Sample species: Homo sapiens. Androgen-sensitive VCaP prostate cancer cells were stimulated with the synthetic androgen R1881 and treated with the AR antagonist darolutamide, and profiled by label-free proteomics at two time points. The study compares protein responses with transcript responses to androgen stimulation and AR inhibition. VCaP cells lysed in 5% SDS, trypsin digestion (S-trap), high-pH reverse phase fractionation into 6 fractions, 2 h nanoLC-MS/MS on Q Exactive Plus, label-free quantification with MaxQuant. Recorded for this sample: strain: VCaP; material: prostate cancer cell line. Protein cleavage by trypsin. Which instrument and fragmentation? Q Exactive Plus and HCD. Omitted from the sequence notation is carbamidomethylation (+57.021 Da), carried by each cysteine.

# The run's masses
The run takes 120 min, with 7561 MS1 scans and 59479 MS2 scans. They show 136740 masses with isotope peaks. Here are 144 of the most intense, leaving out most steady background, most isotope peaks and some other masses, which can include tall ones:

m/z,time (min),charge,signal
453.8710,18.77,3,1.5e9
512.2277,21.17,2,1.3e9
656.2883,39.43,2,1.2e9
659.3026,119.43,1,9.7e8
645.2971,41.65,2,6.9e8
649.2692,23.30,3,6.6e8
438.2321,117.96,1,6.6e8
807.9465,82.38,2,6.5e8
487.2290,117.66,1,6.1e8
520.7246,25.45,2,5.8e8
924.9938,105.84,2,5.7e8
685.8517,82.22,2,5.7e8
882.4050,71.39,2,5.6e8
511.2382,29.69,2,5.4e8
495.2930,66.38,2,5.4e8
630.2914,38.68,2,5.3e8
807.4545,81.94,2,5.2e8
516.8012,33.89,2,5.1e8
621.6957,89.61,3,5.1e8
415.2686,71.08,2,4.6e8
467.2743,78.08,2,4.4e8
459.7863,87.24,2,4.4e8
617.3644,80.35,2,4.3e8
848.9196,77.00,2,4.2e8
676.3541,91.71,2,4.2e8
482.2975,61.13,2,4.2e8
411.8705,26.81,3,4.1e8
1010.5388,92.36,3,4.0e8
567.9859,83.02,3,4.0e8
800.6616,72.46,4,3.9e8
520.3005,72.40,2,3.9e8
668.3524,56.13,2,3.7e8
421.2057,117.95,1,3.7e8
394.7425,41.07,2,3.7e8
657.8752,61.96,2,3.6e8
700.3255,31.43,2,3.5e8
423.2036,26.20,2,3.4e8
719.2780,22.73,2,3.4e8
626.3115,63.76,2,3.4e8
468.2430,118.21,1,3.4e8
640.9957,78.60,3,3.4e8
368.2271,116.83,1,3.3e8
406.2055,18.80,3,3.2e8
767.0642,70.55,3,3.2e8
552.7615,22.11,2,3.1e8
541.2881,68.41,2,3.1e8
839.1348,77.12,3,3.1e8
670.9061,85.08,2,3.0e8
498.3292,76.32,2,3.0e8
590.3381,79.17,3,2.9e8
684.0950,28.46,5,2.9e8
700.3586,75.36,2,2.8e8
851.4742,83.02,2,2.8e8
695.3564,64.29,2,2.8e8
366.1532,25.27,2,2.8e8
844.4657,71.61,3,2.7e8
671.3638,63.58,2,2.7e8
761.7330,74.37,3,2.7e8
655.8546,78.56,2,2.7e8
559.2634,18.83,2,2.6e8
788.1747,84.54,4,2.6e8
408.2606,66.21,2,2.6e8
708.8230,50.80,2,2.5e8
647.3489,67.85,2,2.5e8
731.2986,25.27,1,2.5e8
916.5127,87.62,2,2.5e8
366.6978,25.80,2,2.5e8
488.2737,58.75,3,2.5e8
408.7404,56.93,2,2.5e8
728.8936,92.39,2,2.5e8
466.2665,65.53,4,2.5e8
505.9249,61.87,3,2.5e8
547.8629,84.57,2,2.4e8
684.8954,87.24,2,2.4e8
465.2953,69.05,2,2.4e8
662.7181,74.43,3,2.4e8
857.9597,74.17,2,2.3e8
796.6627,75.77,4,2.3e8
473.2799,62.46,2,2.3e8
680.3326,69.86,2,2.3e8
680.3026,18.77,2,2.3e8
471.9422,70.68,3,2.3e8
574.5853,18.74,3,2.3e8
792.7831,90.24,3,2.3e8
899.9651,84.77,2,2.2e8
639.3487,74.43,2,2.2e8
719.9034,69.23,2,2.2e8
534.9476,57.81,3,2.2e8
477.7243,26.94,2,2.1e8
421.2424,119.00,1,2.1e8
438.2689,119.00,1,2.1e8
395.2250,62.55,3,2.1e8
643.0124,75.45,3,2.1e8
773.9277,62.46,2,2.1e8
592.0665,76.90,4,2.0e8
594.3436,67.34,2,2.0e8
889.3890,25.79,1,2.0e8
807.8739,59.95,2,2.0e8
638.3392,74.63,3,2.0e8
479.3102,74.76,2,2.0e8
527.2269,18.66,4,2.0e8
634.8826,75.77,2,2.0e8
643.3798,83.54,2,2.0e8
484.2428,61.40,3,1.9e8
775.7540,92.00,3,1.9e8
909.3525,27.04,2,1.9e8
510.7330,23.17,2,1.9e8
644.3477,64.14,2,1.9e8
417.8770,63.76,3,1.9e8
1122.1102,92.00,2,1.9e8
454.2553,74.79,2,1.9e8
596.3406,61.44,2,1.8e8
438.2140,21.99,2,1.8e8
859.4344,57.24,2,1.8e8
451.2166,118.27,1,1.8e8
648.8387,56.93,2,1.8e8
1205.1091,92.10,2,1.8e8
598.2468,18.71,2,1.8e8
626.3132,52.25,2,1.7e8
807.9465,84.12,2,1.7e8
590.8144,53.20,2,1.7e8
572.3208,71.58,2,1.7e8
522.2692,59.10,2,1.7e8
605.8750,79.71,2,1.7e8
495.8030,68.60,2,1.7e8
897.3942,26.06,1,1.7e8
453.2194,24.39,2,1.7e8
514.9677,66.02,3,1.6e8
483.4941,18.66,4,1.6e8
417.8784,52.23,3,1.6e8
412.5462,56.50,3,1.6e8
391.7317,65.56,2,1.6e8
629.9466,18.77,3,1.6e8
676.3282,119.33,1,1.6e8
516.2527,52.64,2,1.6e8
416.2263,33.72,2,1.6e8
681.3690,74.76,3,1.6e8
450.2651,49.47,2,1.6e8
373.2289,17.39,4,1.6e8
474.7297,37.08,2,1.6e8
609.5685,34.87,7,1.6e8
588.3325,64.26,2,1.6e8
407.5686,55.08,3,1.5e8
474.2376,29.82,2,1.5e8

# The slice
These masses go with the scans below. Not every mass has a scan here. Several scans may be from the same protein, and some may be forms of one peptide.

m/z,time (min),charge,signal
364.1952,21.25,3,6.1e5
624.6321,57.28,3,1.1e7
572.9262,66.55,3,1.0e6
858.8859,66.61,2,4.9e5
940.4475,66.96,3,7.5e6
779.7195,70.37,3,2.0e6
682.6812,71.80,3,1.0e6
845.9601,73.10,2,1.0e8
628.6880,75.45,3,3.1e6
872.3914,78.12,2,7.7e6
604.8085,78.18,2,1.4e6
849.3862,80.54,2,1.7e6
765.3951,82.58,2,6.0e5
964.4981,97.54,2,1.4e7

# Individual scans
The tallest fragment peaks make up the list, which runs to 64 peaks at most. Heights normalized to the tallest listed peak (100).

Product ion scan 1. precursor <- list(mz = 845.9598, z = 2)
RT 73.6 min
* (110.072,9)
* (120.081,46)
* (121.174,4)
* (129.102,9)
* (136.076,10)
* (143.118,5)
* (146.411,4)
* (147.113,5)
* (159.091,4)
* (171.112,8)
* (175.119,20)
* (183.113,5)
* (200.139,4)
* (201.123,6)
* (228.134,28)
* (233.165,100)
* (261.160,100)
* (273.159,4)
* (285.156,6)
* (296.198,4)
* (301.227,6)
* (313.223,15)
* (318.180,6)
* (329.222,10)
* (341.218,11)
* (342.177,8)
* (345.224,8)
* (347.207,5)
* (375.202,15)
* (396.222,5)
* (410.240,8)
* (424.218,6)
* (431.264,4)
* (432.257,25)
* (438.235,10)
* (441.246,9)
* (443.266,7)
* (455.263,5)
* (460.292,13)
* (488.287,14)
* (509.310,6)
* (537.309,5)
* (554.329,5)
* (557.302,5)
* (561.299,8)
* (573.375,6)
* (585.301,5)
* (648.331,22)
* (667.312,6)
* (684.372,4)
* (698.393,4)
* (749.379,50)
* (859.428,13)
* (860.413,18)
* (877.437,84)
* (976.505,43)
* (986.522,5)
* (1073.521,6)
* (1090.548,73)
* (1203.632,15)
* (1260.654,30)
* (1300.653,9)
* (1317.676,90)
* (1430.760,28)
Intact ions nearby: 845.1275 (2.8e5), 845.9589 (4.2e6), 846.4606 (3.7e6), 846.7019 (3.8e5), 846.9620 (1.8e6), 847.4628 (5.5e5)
Putative peptide: LFIGGLNVQTSESGLR (0.99)
Peak labels: b2+ 261.160 | a2+ 233.165 | y13+ 1317.676 | y8+ 877.437 | y10+ 1090.548 | y7+ 749.379 | F immonium 120.081 | y9+ 976.505 | y12+ 1260.654 | int. LN 228.134 | y14+ 1430.760 | y4+ 432.257 | y6+ 648.331 | y1+ 175.119 | y8-NH3+ 860.413 | y11+ 1203.632 | int. FIGG 375.202 | b5+ 488.287 | y8-H2O+ 859.428 | a5+ 460.292 | int. IGGL 341.218 | y13-NH3+ 1300.653 | int. NVQ 342.177 | int. IG 171.112 | y3+ 345.224 | y5+ 561.299 | y10-NH3+ 1073.521 | int. FIG 318.180 | int. GLN 285.156 | int. LNVQ 455.263 | int. IG-CO 143.118 | int. LN-CO 200.139 | b7-NH3+ 698.393 | b4+ 431.264

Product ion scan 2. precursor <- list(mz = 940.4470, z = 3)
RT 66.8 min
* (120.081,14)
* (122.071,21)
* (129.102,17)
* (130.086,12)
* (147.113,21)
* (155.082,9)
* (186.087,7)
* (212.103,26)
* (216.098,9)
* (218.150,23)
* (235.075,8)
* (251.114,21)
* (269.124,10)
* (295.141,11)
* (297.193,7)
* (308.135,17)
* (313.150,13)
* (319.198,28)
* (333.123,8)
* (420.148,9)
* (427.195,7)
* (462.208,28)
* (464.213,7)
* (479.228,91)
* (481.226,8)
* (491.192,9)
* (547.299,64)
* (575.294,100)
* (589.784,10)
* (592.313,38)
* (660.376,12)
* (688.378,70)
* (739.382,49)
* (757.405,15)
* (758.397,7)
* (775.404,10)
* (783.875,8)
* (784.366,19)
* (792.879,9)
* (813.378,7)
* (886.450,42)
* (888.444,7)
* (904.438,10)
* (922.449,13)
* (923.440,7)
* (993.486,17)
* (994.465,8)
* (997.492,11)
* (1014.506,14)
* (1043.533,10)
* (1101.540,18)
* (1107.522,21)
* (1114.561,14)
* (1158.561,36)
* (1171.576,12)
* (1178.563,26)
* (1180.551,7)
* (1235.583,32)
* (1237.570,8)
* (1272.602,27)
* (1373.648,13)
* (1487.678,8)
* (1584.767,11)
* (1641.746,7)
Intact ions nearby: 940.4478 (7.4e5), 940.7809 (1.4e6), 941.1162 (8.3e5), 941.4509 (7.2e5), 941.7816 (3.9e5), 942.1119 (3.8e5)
Putative peptide: HTGPGILS(fo)MANAGPNTNGSQFFICTAK (0.10); alternatively (fo)-HTGPGILSMANAGPNTNGSQFFICTAK (0.05); alternatively HT(fo)GPGILSMANAGPNTNGSQFFICTAK (0.05)
Peak labels for the first candidate: y4+ 479.228 | y6+ 739.382 | y7+ 886.450 | y5+ 592.313 | y10+ 1158.561 | b13+ 1235.583 | y3+ 319.198 | y11+ 1272.602 | b12+ 1178.563 | int. PN 212.103 | y2+ 218.150 | b11+ 1107.522 | y1+ 147.113 | y14-NH3++ 784.366 | y9+ 1101.540 | b10+ 993.486 | y1-H2O+ 129.102 | y8+ 1014.506 | F immonium 120.081 | y12+ 1373.648 | b9+ 922.449 | int. PNT 313.150 | y1-NH3+ 130.086 | int. FF 295.141 | int. GPN 269.124 | b12++ 589.784 | b9-H2O+ 904.438 | int. GP 155.082 | int. NT 216.098 | y14++ 792.879 | y14-H2O++ 783.875 | int. CTA 333.123 | int. AN 186.087 | int. PNTN 427.195

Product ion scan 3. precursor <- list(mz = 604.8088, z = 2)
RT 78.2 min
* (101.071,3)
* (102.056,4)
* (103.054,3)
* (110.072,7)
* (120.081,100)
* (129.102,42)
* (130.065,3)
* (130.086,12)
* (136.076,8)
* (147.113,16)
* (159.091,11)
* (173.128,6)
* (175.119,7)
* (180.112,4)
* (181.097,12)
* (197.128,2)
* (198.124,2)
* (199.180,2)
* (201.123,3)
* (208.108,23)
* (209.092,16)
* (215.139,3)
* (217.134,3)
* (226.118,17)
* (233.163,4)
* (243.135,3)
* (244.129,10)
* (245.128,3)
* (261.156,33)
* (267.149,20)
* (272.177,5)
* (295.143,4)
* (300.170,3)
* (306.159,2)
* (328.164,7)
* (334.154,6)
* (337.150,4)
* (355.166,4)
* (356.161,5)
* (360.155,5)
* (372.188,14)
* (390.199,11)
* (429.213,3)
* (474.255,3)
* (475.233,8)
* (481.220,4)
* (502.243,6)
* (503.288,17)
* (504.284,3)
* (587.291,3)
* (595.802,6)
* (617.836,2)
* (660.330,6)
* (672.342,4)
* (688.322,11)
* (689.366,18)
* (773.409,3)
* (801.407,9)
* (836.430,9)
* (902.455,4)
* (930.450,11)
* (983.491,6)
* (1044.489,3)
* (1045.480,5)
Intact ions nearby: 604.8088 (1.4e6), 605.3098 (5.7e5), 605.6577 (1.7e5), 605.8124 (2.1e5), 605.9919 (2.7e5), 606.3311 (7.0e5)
Putative peptide: QPFFWLENK (0.99)
Peak labels: F immonium 120.081 | y1-H2O+ 129.102 | y2+ 261.156 | b2-H2O+ 208.108 | int. FF-CO 267.149 | y5+ 689.366 | b2+ 226.118 | y4+ 503.288 | b2-NH3+ 209.092 | y1+ 147.113 | y3-H2O+ 372.188 | y1-NH3+ 130.086 | W immonium 159.091 | y3+ 390.199 | b5-H2O+ 688.322 | b7-H2O+ 930.450 | y2-NH3+ 244.129 | b6-H2O+ 801.407 | y6+ 836.430 | b4-H2O+ 502.243 | y7+ 983.491 | precursor-H2O++ 595.802 | int. FW 334.154 | int. WL-CO 272.177 | b8-NH3+ 1045.480 | b3-NH3+ 356.161 | int. FF 295.143 | E immonium 102.056 | int. FFW 481.220 | y5-NH3+ 672.342 | int. WL 300.170 | int. LE-CO 215.139 | int. LE 243.135 | int. PF 245.128 | b8-H2O+ 1044.489 | int. WLE 429.213 | int. PF-CO 217.134 | a1+ 101.071 | a2+ 198.124 | int. FW-CO 306.159

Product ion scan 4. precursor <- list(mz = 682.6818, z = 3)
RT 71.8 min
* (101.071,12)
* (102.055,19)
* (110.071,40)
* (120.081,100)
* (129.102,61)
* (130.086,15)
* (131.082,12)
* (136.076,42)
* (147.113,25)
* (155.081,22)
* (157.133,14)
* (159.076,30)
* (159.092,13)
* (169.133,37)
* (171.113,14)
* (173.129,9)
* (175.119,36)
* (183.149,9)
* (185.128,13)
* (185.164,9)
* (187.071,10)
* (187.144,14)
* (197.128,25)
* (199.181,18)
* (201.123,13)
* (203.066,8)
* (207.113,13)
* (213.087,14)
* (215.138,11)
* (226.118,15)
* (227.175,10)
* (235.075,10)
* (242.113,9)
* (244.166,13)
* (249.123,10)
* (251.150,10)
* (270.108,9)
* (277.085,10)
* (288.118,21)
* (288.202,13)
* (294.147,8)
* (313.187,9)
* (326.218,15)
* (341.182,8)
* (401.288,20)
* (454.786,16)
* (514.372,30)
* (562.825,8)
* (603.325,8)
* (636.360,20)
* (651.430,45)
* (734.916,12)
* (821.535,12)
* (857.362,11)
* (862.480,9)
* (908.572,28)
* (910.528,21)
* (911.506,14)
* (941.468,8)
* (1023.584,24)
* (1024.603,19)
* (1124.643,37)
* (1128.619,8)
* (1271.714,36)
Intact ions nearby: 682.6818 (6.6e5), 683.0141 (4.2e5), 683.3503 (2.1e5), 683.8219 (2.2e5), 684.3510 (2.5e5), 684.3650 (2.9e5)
Putative peptide: TGEM(ox)SGPVFTDSGIHIILR (0.99)
Peak labels: F immonium 120.081 | y5+ 651.430 | H immonium 110.071 | y10+ 1124.643 | int. PV-CO 169.133 | y1+ 175.119 | y11+ 1271.714 | y4+ 514.372 | b2+ 159.076 | y8+ 908.572 | int. PV 197.128 | y9+ 1023.584 | int. GP 155.081 | b3+ 288.118 | y3+ 401.288 | y11++ 636.360 | E immonium 102.055 | int. II-CO 199.181 | y8++ 454.786 | y5++ 326.218 | int. GI 171.113 | y2+ 288.202 | y7+ 821.535 | a2+ 131.082 | int. IH 251.150 | int. GE 187.071 | int. M(ox)S 235.075 | int. EM(ox) 277.085 | int. II 227.175 | int. FT 249.123 | int. SGP 242.113 | b3-H2O+ 270.108 | int. DS 203.066 | y10++ 562.825 | int. SGPV 341.182

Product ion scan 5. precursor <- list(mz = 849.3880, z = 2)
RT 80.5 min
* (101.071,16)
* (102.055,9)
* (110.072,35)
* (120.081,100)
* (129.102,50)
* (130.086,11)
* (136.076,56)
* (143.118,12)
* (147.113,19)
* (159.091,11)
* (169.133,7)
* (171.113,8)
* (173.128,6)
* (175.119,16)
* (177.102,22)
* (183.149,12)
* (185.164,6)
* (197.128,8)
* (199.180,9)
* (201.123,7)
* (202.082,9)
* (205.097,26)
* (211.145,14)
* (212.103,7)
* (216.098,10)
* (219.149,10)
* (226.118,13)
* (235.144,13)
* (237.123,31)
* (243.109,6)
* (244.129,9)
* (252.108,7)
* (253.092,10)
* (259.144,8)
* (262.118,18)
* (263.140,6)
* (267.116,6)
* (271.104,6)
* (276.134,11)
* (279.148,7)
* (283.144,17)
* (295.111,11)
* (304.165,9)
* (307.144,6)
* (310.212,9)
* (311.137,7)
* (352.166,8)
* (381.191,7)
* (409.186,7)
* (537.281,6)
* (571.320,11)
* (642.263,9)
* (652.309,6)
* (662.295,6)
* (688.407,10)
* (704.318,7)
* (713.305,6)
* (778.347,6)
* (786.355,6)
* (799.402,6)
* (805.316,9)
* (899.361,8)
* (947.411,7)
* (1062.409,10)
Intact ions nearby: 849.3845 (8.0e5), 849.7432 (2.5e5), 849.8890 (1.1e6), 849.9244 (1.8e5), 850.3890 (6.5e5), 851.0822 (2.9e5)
Putative peptide: GFGFVYFQNHDAAD(-h2o)K (0.35)
Peak labels: F immonium 120.081 | Y immonium 136.076 | y1-H2O+ 129.102 | H immonium 110.072 | b2+ 205.097 | a2+ 177.102 | y1+ 147.113 | b3+ 262.118 | Q immonium 101.071 | y2-H2O+ 226.118 | y1-NH3+ 130.086 | int. GFV 304.165 | y2+ 244.129 | int. FGF 352.166 | a4+ 381.191 | b4+ 409.186

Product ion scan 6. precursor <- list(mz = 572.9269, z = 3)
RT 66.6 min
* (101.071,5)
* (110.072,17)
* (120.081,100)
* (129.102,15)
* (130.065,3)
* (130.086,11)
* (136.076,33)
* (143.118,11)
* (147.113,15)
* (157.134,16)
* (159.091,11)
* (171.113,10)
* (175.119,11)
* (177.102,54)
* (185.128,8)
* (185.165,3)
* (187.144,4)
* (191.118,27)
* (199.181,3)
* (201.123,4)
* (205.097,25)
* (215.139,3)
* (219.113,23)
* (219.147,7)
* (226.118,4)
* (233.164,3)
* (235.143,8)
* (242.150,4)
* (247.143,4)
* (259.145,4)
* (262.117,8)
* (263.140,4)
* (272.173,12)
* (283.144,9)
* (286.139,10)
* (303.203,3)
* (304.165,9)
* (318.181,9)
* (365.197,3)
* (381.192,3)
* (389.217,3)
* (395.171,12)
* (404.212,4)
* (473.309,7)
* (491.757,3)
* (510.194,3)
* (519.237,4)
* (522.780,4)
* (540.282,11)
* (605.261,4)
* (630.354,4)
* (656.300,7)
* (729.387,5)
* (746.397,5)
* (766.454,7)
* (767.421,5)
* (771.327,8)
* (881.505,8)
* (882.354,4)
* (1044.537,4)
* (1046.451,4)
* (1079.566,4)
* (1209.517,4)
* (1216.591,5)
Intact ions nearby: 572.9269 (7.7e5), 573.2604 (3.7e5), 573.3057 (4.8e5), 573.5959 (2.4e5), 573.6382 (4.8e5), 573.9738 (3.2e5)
Putative peptide: GFGFVYFQN(deam)HDAADK (0.99)
Peak labels: F immonium 120.081 | a2+ 177.102 | Y immonium 136.076 | b2+ 205.097 | H immonium 110.072 | y1-H2O+ 129.102 | y1+ 147.113 | y1-NH3+ 130.086 | int. GFV 304.165 | y7+ 771.327 | int. VY-CO 235.143 | b3+ 262.117 | y6+ 656.300 | int. FV-CO 219.147 | Q immonium 101.071 | int. VY 263.140 | y10++ 605.261 | y4+ 404.212 | y8-NH3+ 882.354 | y9+ 1046.451 | y10+ 1209.517 | y5+ 519.237 | int. FV 247.143

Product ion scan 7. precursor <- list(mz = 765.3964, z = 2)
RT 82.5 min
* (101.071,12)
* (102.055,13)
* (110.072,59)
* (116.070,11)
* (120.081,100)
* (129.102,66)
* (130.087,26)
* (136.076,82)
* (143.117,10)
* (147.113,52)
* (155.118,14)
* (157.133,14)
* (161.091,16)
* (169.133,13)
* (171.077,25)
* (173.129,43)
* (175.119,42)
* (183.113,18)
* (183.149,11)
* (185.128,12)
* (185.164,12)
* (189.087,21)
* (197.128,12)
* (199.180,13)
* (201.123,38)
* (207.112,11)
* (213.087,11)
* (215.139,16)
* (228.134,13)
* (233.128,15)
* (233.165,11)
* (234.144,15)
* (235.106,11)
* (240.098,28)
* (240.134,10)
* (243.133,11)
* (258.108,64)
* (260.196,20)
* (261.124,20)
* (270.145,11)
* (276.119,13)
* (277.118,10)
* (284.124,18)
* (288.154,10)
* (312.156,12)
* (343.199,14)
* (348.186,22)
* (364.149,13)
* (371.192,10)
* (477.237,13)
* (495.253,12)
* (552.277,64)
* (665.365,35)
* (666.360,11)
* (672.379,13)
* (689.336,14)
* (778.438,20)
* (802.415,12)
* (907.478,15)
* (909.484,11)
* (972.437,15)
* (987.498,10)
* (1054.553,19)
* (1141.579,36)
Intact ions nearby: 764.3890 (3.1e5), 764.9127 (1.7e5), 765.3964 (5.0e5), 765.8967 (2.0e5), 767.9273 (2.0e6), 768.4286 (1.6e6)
Putative peptide: TSSISFEILGFNSK (0.99)
Peak labels: F immonium 120.081 | y1-H2O+ 129.102 | b3-H2O+ 258.108 | y5+ 552.277 | y1+ 147.113 | int. SI-CO 173.129 | int. SI 201.123 | y10+ 1141.579 | y6+ 665.365 | y1-NH3+ 130.087 | b2-H2O+ 171.077 | y3+ 348.186 | b2+ 189.087 | y7+ 778.438 | y9+ 1054.553 | int. SI-H2O 183.113 | a2+ 161.091 | int. EI-CO 215.139 | y2+ 234.144 | y8+ 907.478 | int. SFE 364.149 | E immonium 102.055 | y4-H2O+ 477.237 | b3+ 276.119 | y4+ 495.253 | int. SF 235.106 | int. SF-CO 207.112 | int. EI 243.133 | int. SSI-H2O 270.145 | int. SSI 288.154 | b4-H2O+ 371.192 | int. FE 277.118

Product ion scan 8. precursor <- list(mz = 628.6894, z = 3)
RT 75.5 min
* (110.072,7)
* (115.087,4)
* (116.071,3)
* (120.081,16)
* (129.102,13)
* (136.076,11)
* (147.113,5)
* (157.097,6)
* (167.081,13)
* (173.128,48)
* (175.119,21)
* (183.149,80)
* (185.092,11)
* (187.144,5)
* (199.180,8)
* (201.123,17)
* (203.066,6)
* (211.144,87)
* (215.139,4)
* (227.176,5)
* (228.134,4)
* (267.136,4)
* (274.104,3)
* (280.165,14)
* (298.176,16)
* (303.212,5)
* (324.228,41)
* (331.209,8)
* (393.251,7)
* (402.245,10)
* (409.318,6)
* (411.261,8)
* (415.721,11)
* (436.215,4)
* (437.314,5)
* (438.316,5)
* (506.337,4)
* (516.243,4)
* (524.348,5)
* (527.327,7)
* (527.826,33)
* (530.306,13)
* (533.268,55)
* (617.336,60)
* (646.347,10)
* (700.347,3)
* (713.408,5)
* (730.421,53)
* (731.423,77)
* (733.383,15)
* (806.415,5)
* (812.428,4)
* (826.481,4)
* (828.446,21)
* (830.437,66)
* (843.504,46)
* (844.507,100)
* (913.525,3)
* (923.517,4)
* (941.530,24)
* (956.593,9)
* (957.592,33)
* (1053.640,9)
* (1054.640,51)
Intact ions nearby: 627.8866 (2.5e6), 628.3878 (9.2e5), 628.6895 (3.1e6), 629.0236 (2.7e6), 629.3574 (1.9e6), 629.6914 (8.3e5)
Putative peptide: KLIGSVDDLLPSLPSSSR (0.90)
Peak labels: y8+ 830.437 | y5+ 533.268 | int. LLP 324.228 | b9+ 941.530 | b8+ 828.446 | y1+ 175.119 | y7+ 733.383 | y8++ 415.721 | y6+ 646.347 | y5-NH3+ 516.243 | y8-H2O+ 812.428 | y5++ 267.136 | y4+ 436.215 | b9-H2O+ 923.517
Looks chimeric with: SLPLLLSQAGVR (2+), giving b2+ 201.123 | b3+ 298.176 | y3+ 331.209 | y4+ 402.245 | b4+ 411.261 | b5+ 524.348 | y5+ 530.306 | y6+ 617.336 | y7+ 730.421 | y8+ 843.504 | y9+ 956.593 | y10+ 1053.640

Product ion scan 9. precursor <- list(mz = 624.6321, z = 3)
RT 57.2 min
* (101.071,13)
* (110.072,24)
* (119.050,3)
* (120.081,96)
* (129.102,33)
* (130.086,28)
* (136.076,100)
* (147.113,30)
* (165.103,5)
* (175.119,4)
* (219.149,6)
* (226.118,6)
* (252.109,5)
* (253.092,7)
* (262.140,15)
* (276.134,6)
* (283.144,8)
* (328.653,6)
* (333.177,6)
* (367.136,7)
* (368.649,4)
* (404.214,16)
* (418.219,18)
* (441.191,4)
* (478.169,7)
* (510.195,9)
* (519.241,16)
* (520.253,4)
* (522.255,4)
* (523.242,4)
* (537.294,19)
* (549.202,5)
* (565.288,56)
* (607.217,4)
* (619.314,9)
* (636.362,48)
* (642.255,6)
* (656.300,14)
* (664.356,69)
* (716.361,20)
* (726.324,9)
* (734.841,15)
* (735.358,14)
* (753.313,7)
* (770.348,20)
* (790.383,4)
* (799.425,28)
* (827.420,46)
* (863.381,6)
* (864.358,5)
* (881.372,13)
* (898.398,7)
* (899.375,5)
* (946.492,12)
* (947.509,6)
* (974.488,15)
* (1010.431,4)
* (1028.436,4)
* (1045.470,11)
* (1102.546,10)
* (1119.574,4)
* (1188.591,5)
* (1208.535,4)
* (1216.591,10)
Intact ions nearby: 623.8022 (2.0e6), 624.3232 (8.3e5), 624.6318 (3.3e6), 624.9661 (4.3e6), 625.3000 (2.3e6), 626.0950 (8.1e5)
Relative to scan 6, the neutral mass is about 155.12 Da heavier. Recurring here: scan 6's y1+, y4+, y5+ and y6+.
Putative peptide: RGFGFVYFQNHDAADK (0.99)
Peak labels: Y immonium 136.076 | F immonium 120.081 | b6+ 664.356 | b5+ 565.288 | a6+ 636.362 | b7+ 827.420 | y1-H2O+ 129.102 | y1+ 147.113 | y1-NH3+ 130.086 | a7+ 799.425 | H immonium 110.072 | y7+ 770.348 | a5+ 537.294 | b4+ 418.219 | y4+ 404.214 | y5+ 519.241 | b12++ 734.841 | b8+ 974.488 | y2+ 262.140 | y6+ 656.300 | y8-NH3+ 881.372 | Q immonium 101.071 | a8+ 946.492 | y9+ 1045.470 | b9+ 1102.546 | b10+ 1216.591 | b12-NH3++ 726.324 | y7-NH3+ 753.313 | int. HD 253.092 | y8+ 898.398 | int. NHD 367.136 | int. FQ 276.134 | y3+ 333.177 | y6++ 328.653 | a10+ 1188.591 | int. NH 252.109 | y8-NH3++ 441.191 | y9-NH3+ 1028.436 | y10+ 1208.535 | y9++ 523.242

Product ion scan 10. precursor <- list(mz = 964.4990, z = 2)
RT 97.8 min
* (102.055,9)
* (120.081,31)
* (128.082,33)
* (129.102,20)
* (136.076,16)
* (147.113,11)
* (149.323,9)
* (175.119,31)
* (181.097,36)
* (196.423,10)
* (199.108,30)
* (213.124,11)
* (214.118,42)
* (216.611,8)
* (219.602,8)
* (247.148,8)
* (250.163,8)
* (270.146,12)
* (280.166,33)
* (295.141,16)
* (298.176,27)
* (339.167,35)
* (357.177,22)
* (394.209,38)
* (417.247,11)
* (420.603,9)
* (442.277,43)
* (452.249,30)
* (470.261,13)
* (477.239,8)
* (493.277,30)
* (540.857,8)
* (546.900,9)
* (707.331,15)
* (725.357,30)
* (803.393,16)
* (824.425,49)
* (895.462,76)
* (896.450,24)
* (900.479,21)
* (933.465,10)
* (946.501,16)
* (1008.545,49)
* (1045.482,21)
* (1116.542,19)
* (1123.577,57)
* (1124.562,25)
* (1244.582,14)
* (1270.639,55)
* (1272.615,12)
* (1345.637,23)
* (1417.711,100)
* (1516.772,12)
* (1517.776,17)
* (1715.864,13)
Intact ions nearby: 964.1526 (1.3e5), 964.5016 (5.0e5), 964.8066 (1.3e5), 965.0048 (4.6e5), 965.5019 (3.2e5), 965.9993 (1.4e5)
Putative peptide: VNPTVFFDIAVD(-h2o)GEPLGR (0.70); alternatively VNPTVFFDIAVDGE(-h2o)PLGR (0.20)
Peak labels for the first candidate: y13+ 1417.711 | y9+ 895.462 | y11+ 1123.577 | y12+ 1270.639 | y8+ 824.425 | y10+ 1008.545 | y4+ 442.277 | b2+ 214.118 | b4-H2O+ 394.209 | int. PT-H2O 181.097 | int. PTV-H2O 280.166 | y1+ 175.119 | F immonium 120.081 | int. PT 199.108 | b5-H2O+ 493.277 | y7+ 725.357 | int. PTV 298.176 | y14+ isotope 1517.776 | y14+ 1516.772 | E immonium 102.055

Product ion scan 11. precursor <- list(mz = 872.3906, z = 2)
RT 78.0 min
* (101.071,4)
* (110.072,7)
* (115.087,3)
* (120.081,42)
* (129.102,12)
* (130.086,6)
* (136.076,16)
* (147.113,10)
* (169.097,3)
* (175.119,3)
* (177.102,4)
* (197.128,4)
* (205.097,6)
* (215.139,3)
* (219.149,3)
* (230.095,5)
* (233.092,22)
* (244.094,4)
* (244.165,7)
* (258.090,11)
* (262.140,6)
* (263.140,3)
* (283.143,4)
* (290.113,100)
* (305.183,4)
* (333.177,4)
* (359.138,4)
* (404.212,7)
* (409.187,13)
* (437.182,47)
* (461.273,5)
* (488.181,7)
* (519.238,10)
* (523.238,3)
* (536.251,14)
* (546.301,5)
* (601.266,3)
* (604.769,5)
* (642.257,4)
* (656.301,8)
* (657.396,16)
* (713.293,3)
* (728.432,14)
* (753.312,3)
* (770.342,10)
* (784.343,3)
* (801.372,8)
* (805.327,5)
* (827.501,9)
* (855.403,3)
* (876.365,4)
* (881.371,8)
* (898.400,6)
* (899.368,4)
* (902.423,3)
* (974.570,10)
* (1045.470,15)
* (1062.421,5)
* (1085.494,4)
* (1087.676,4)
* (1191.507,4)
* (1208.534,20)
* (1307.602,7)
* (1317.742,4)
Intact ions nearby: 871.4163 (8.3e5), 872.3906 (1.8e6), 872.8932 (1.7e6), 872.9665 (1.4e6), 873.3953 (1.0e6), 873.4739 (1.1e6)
Against scan 6, this peptide measures about 27.01 Da heavier. Recurring here: that scan's y1+, y4+, y5+ and y6+.
Putative peptide: (fo)-GFGFVYFQNHDAADK (0.90)
Peak labels: b3+ 290.113 | b4+ 437.182 | F immonium 120.081 | b2+ 233.092 | y10+ 1208.534 | Y immonium 136.076 | y9+ 1045.470 | b5+ 536.251 | a4+ 409.187 | y1-H2O+ 129.102 | y5+ 519.238 | y1+ 147.113 | y7+ 770.342 | y6+ 656.301 | y8-NH3+ 881.371 | y4+ 404.212 | H immonium 110.072 | y11+ 1307.602 | y1-NH3+ 130.086 | y8+ 898.400 | a2+ 205.097 | y2+ 262.140 | y10++ 604.769 | y10-NH3+ 1191.507 | Q immonium 101.071 | y3+ 333.177 | int. VY 263.140 | y7-NH3+ 753.312 | y9++ 523.238

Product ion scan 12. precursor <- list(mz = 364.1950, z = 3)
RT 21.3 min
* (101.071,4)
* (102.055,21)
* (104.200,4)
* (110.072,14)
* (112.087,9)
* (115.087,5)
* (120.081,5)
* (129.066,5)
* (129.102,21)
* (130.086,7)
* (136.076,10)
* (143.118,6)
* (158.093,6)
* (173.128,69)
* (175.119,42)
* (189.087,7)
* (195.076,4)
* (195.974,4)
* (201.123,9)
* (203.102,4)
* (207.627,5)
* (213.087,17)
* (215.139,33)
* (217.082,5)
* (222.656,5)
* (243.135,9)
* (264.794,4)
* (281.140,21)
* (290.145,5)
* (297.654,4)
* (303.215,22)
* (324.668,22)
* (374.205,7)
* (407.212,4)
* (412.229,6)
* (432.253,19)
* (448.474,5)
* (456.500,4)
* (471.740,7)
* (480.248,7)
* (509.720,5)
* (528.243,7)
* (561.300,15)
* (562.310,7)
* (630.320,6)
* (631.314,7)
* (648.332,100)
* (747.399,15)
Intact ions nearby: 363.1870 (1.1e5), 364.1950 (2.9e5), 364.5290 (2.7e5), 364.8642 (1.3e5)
Putative peptide: LETVSEEKR (0.99)
Peak labels: y5+ 648.332 | int. TV-CO 173.128 | y1+ 175.119 | a2+ 215.139 | y2+ 303.215 | y5++ 324.668 | E immonium 102.055 | y3+ 432.253 | y4+ 561.300 | y6+ 747.399 | int. TV 201.123 | b2+ 243.135 | R-NH3 immonium 112.087 | int. SE-CO 189.087 | y6++ 374.205 | y8-H2O++ 480.248 | y5-NH3+ 631.314 | y1-NH3+ 158.093 | y5-H2O+ 630.320 | y3-H2O++ 207.627 | int. SE 217.082

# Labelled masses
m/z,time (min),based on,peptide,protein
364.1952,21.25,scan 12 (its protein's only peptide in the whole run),LETVSEEKR,OGFOD2 (rests on one peptide)
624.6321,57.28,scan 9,RGFGFVYFQNHDAADK,HNRNPA0
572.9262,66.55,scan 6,GFGFVYFQN(deam)HDAADK,HNRNPA0
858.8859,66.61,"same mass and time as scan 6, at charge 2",GFGFVYFQN(deam)HDAADK,HNRNPA0
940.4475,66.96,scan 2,HTGPGILS(fo)MANAGPNTNGSQFFICTAK (only a guess),"PPIA, if the peptide is right"
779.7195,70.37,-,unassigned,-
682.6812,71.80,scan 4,TGEM(ox)SGPVFTDSGIHIILR,PIN1
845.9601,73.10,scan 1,LFIGGLNVQTSESGLR,HNRNPA0
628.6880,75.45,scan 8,KLIGSVDDLLPSLPSSSR,PTK2B
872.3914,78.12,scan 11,(fo)-GFGFVYFQNHDAADK,HNRNPA0
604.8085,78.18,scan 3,QPFFWLENK,PTK2B
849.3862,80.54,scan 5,GFGFVYFQNHDAAD(-h2o)K (only a guess),"HNRNPA0, if the peptide is right"
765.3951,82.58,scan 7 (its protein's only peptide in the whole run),TSSISFEILGFNSK,GTPBP2 (rests on one peptide)
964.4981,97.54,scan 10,VNPTVFFDIAVD(-h2o)GEPLGR (site uncertain),PPIA

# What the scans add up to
- Scans 1, 6, 9 and 11: 3 peptides of Heterogeneous nuclear ribonucleoprotein A0 (HNRNPA0, Q13151). These scans cover residues 9-24 and 139-154 of its 305 residues. Scan 5 may belong here too.
- Scans 3 and 8: 2 peptides of Protein-tyrosine kinase 2-beta (PTK2B, Q14289). These scans cover residues 624-632 and 919-936 of its 1009 residues.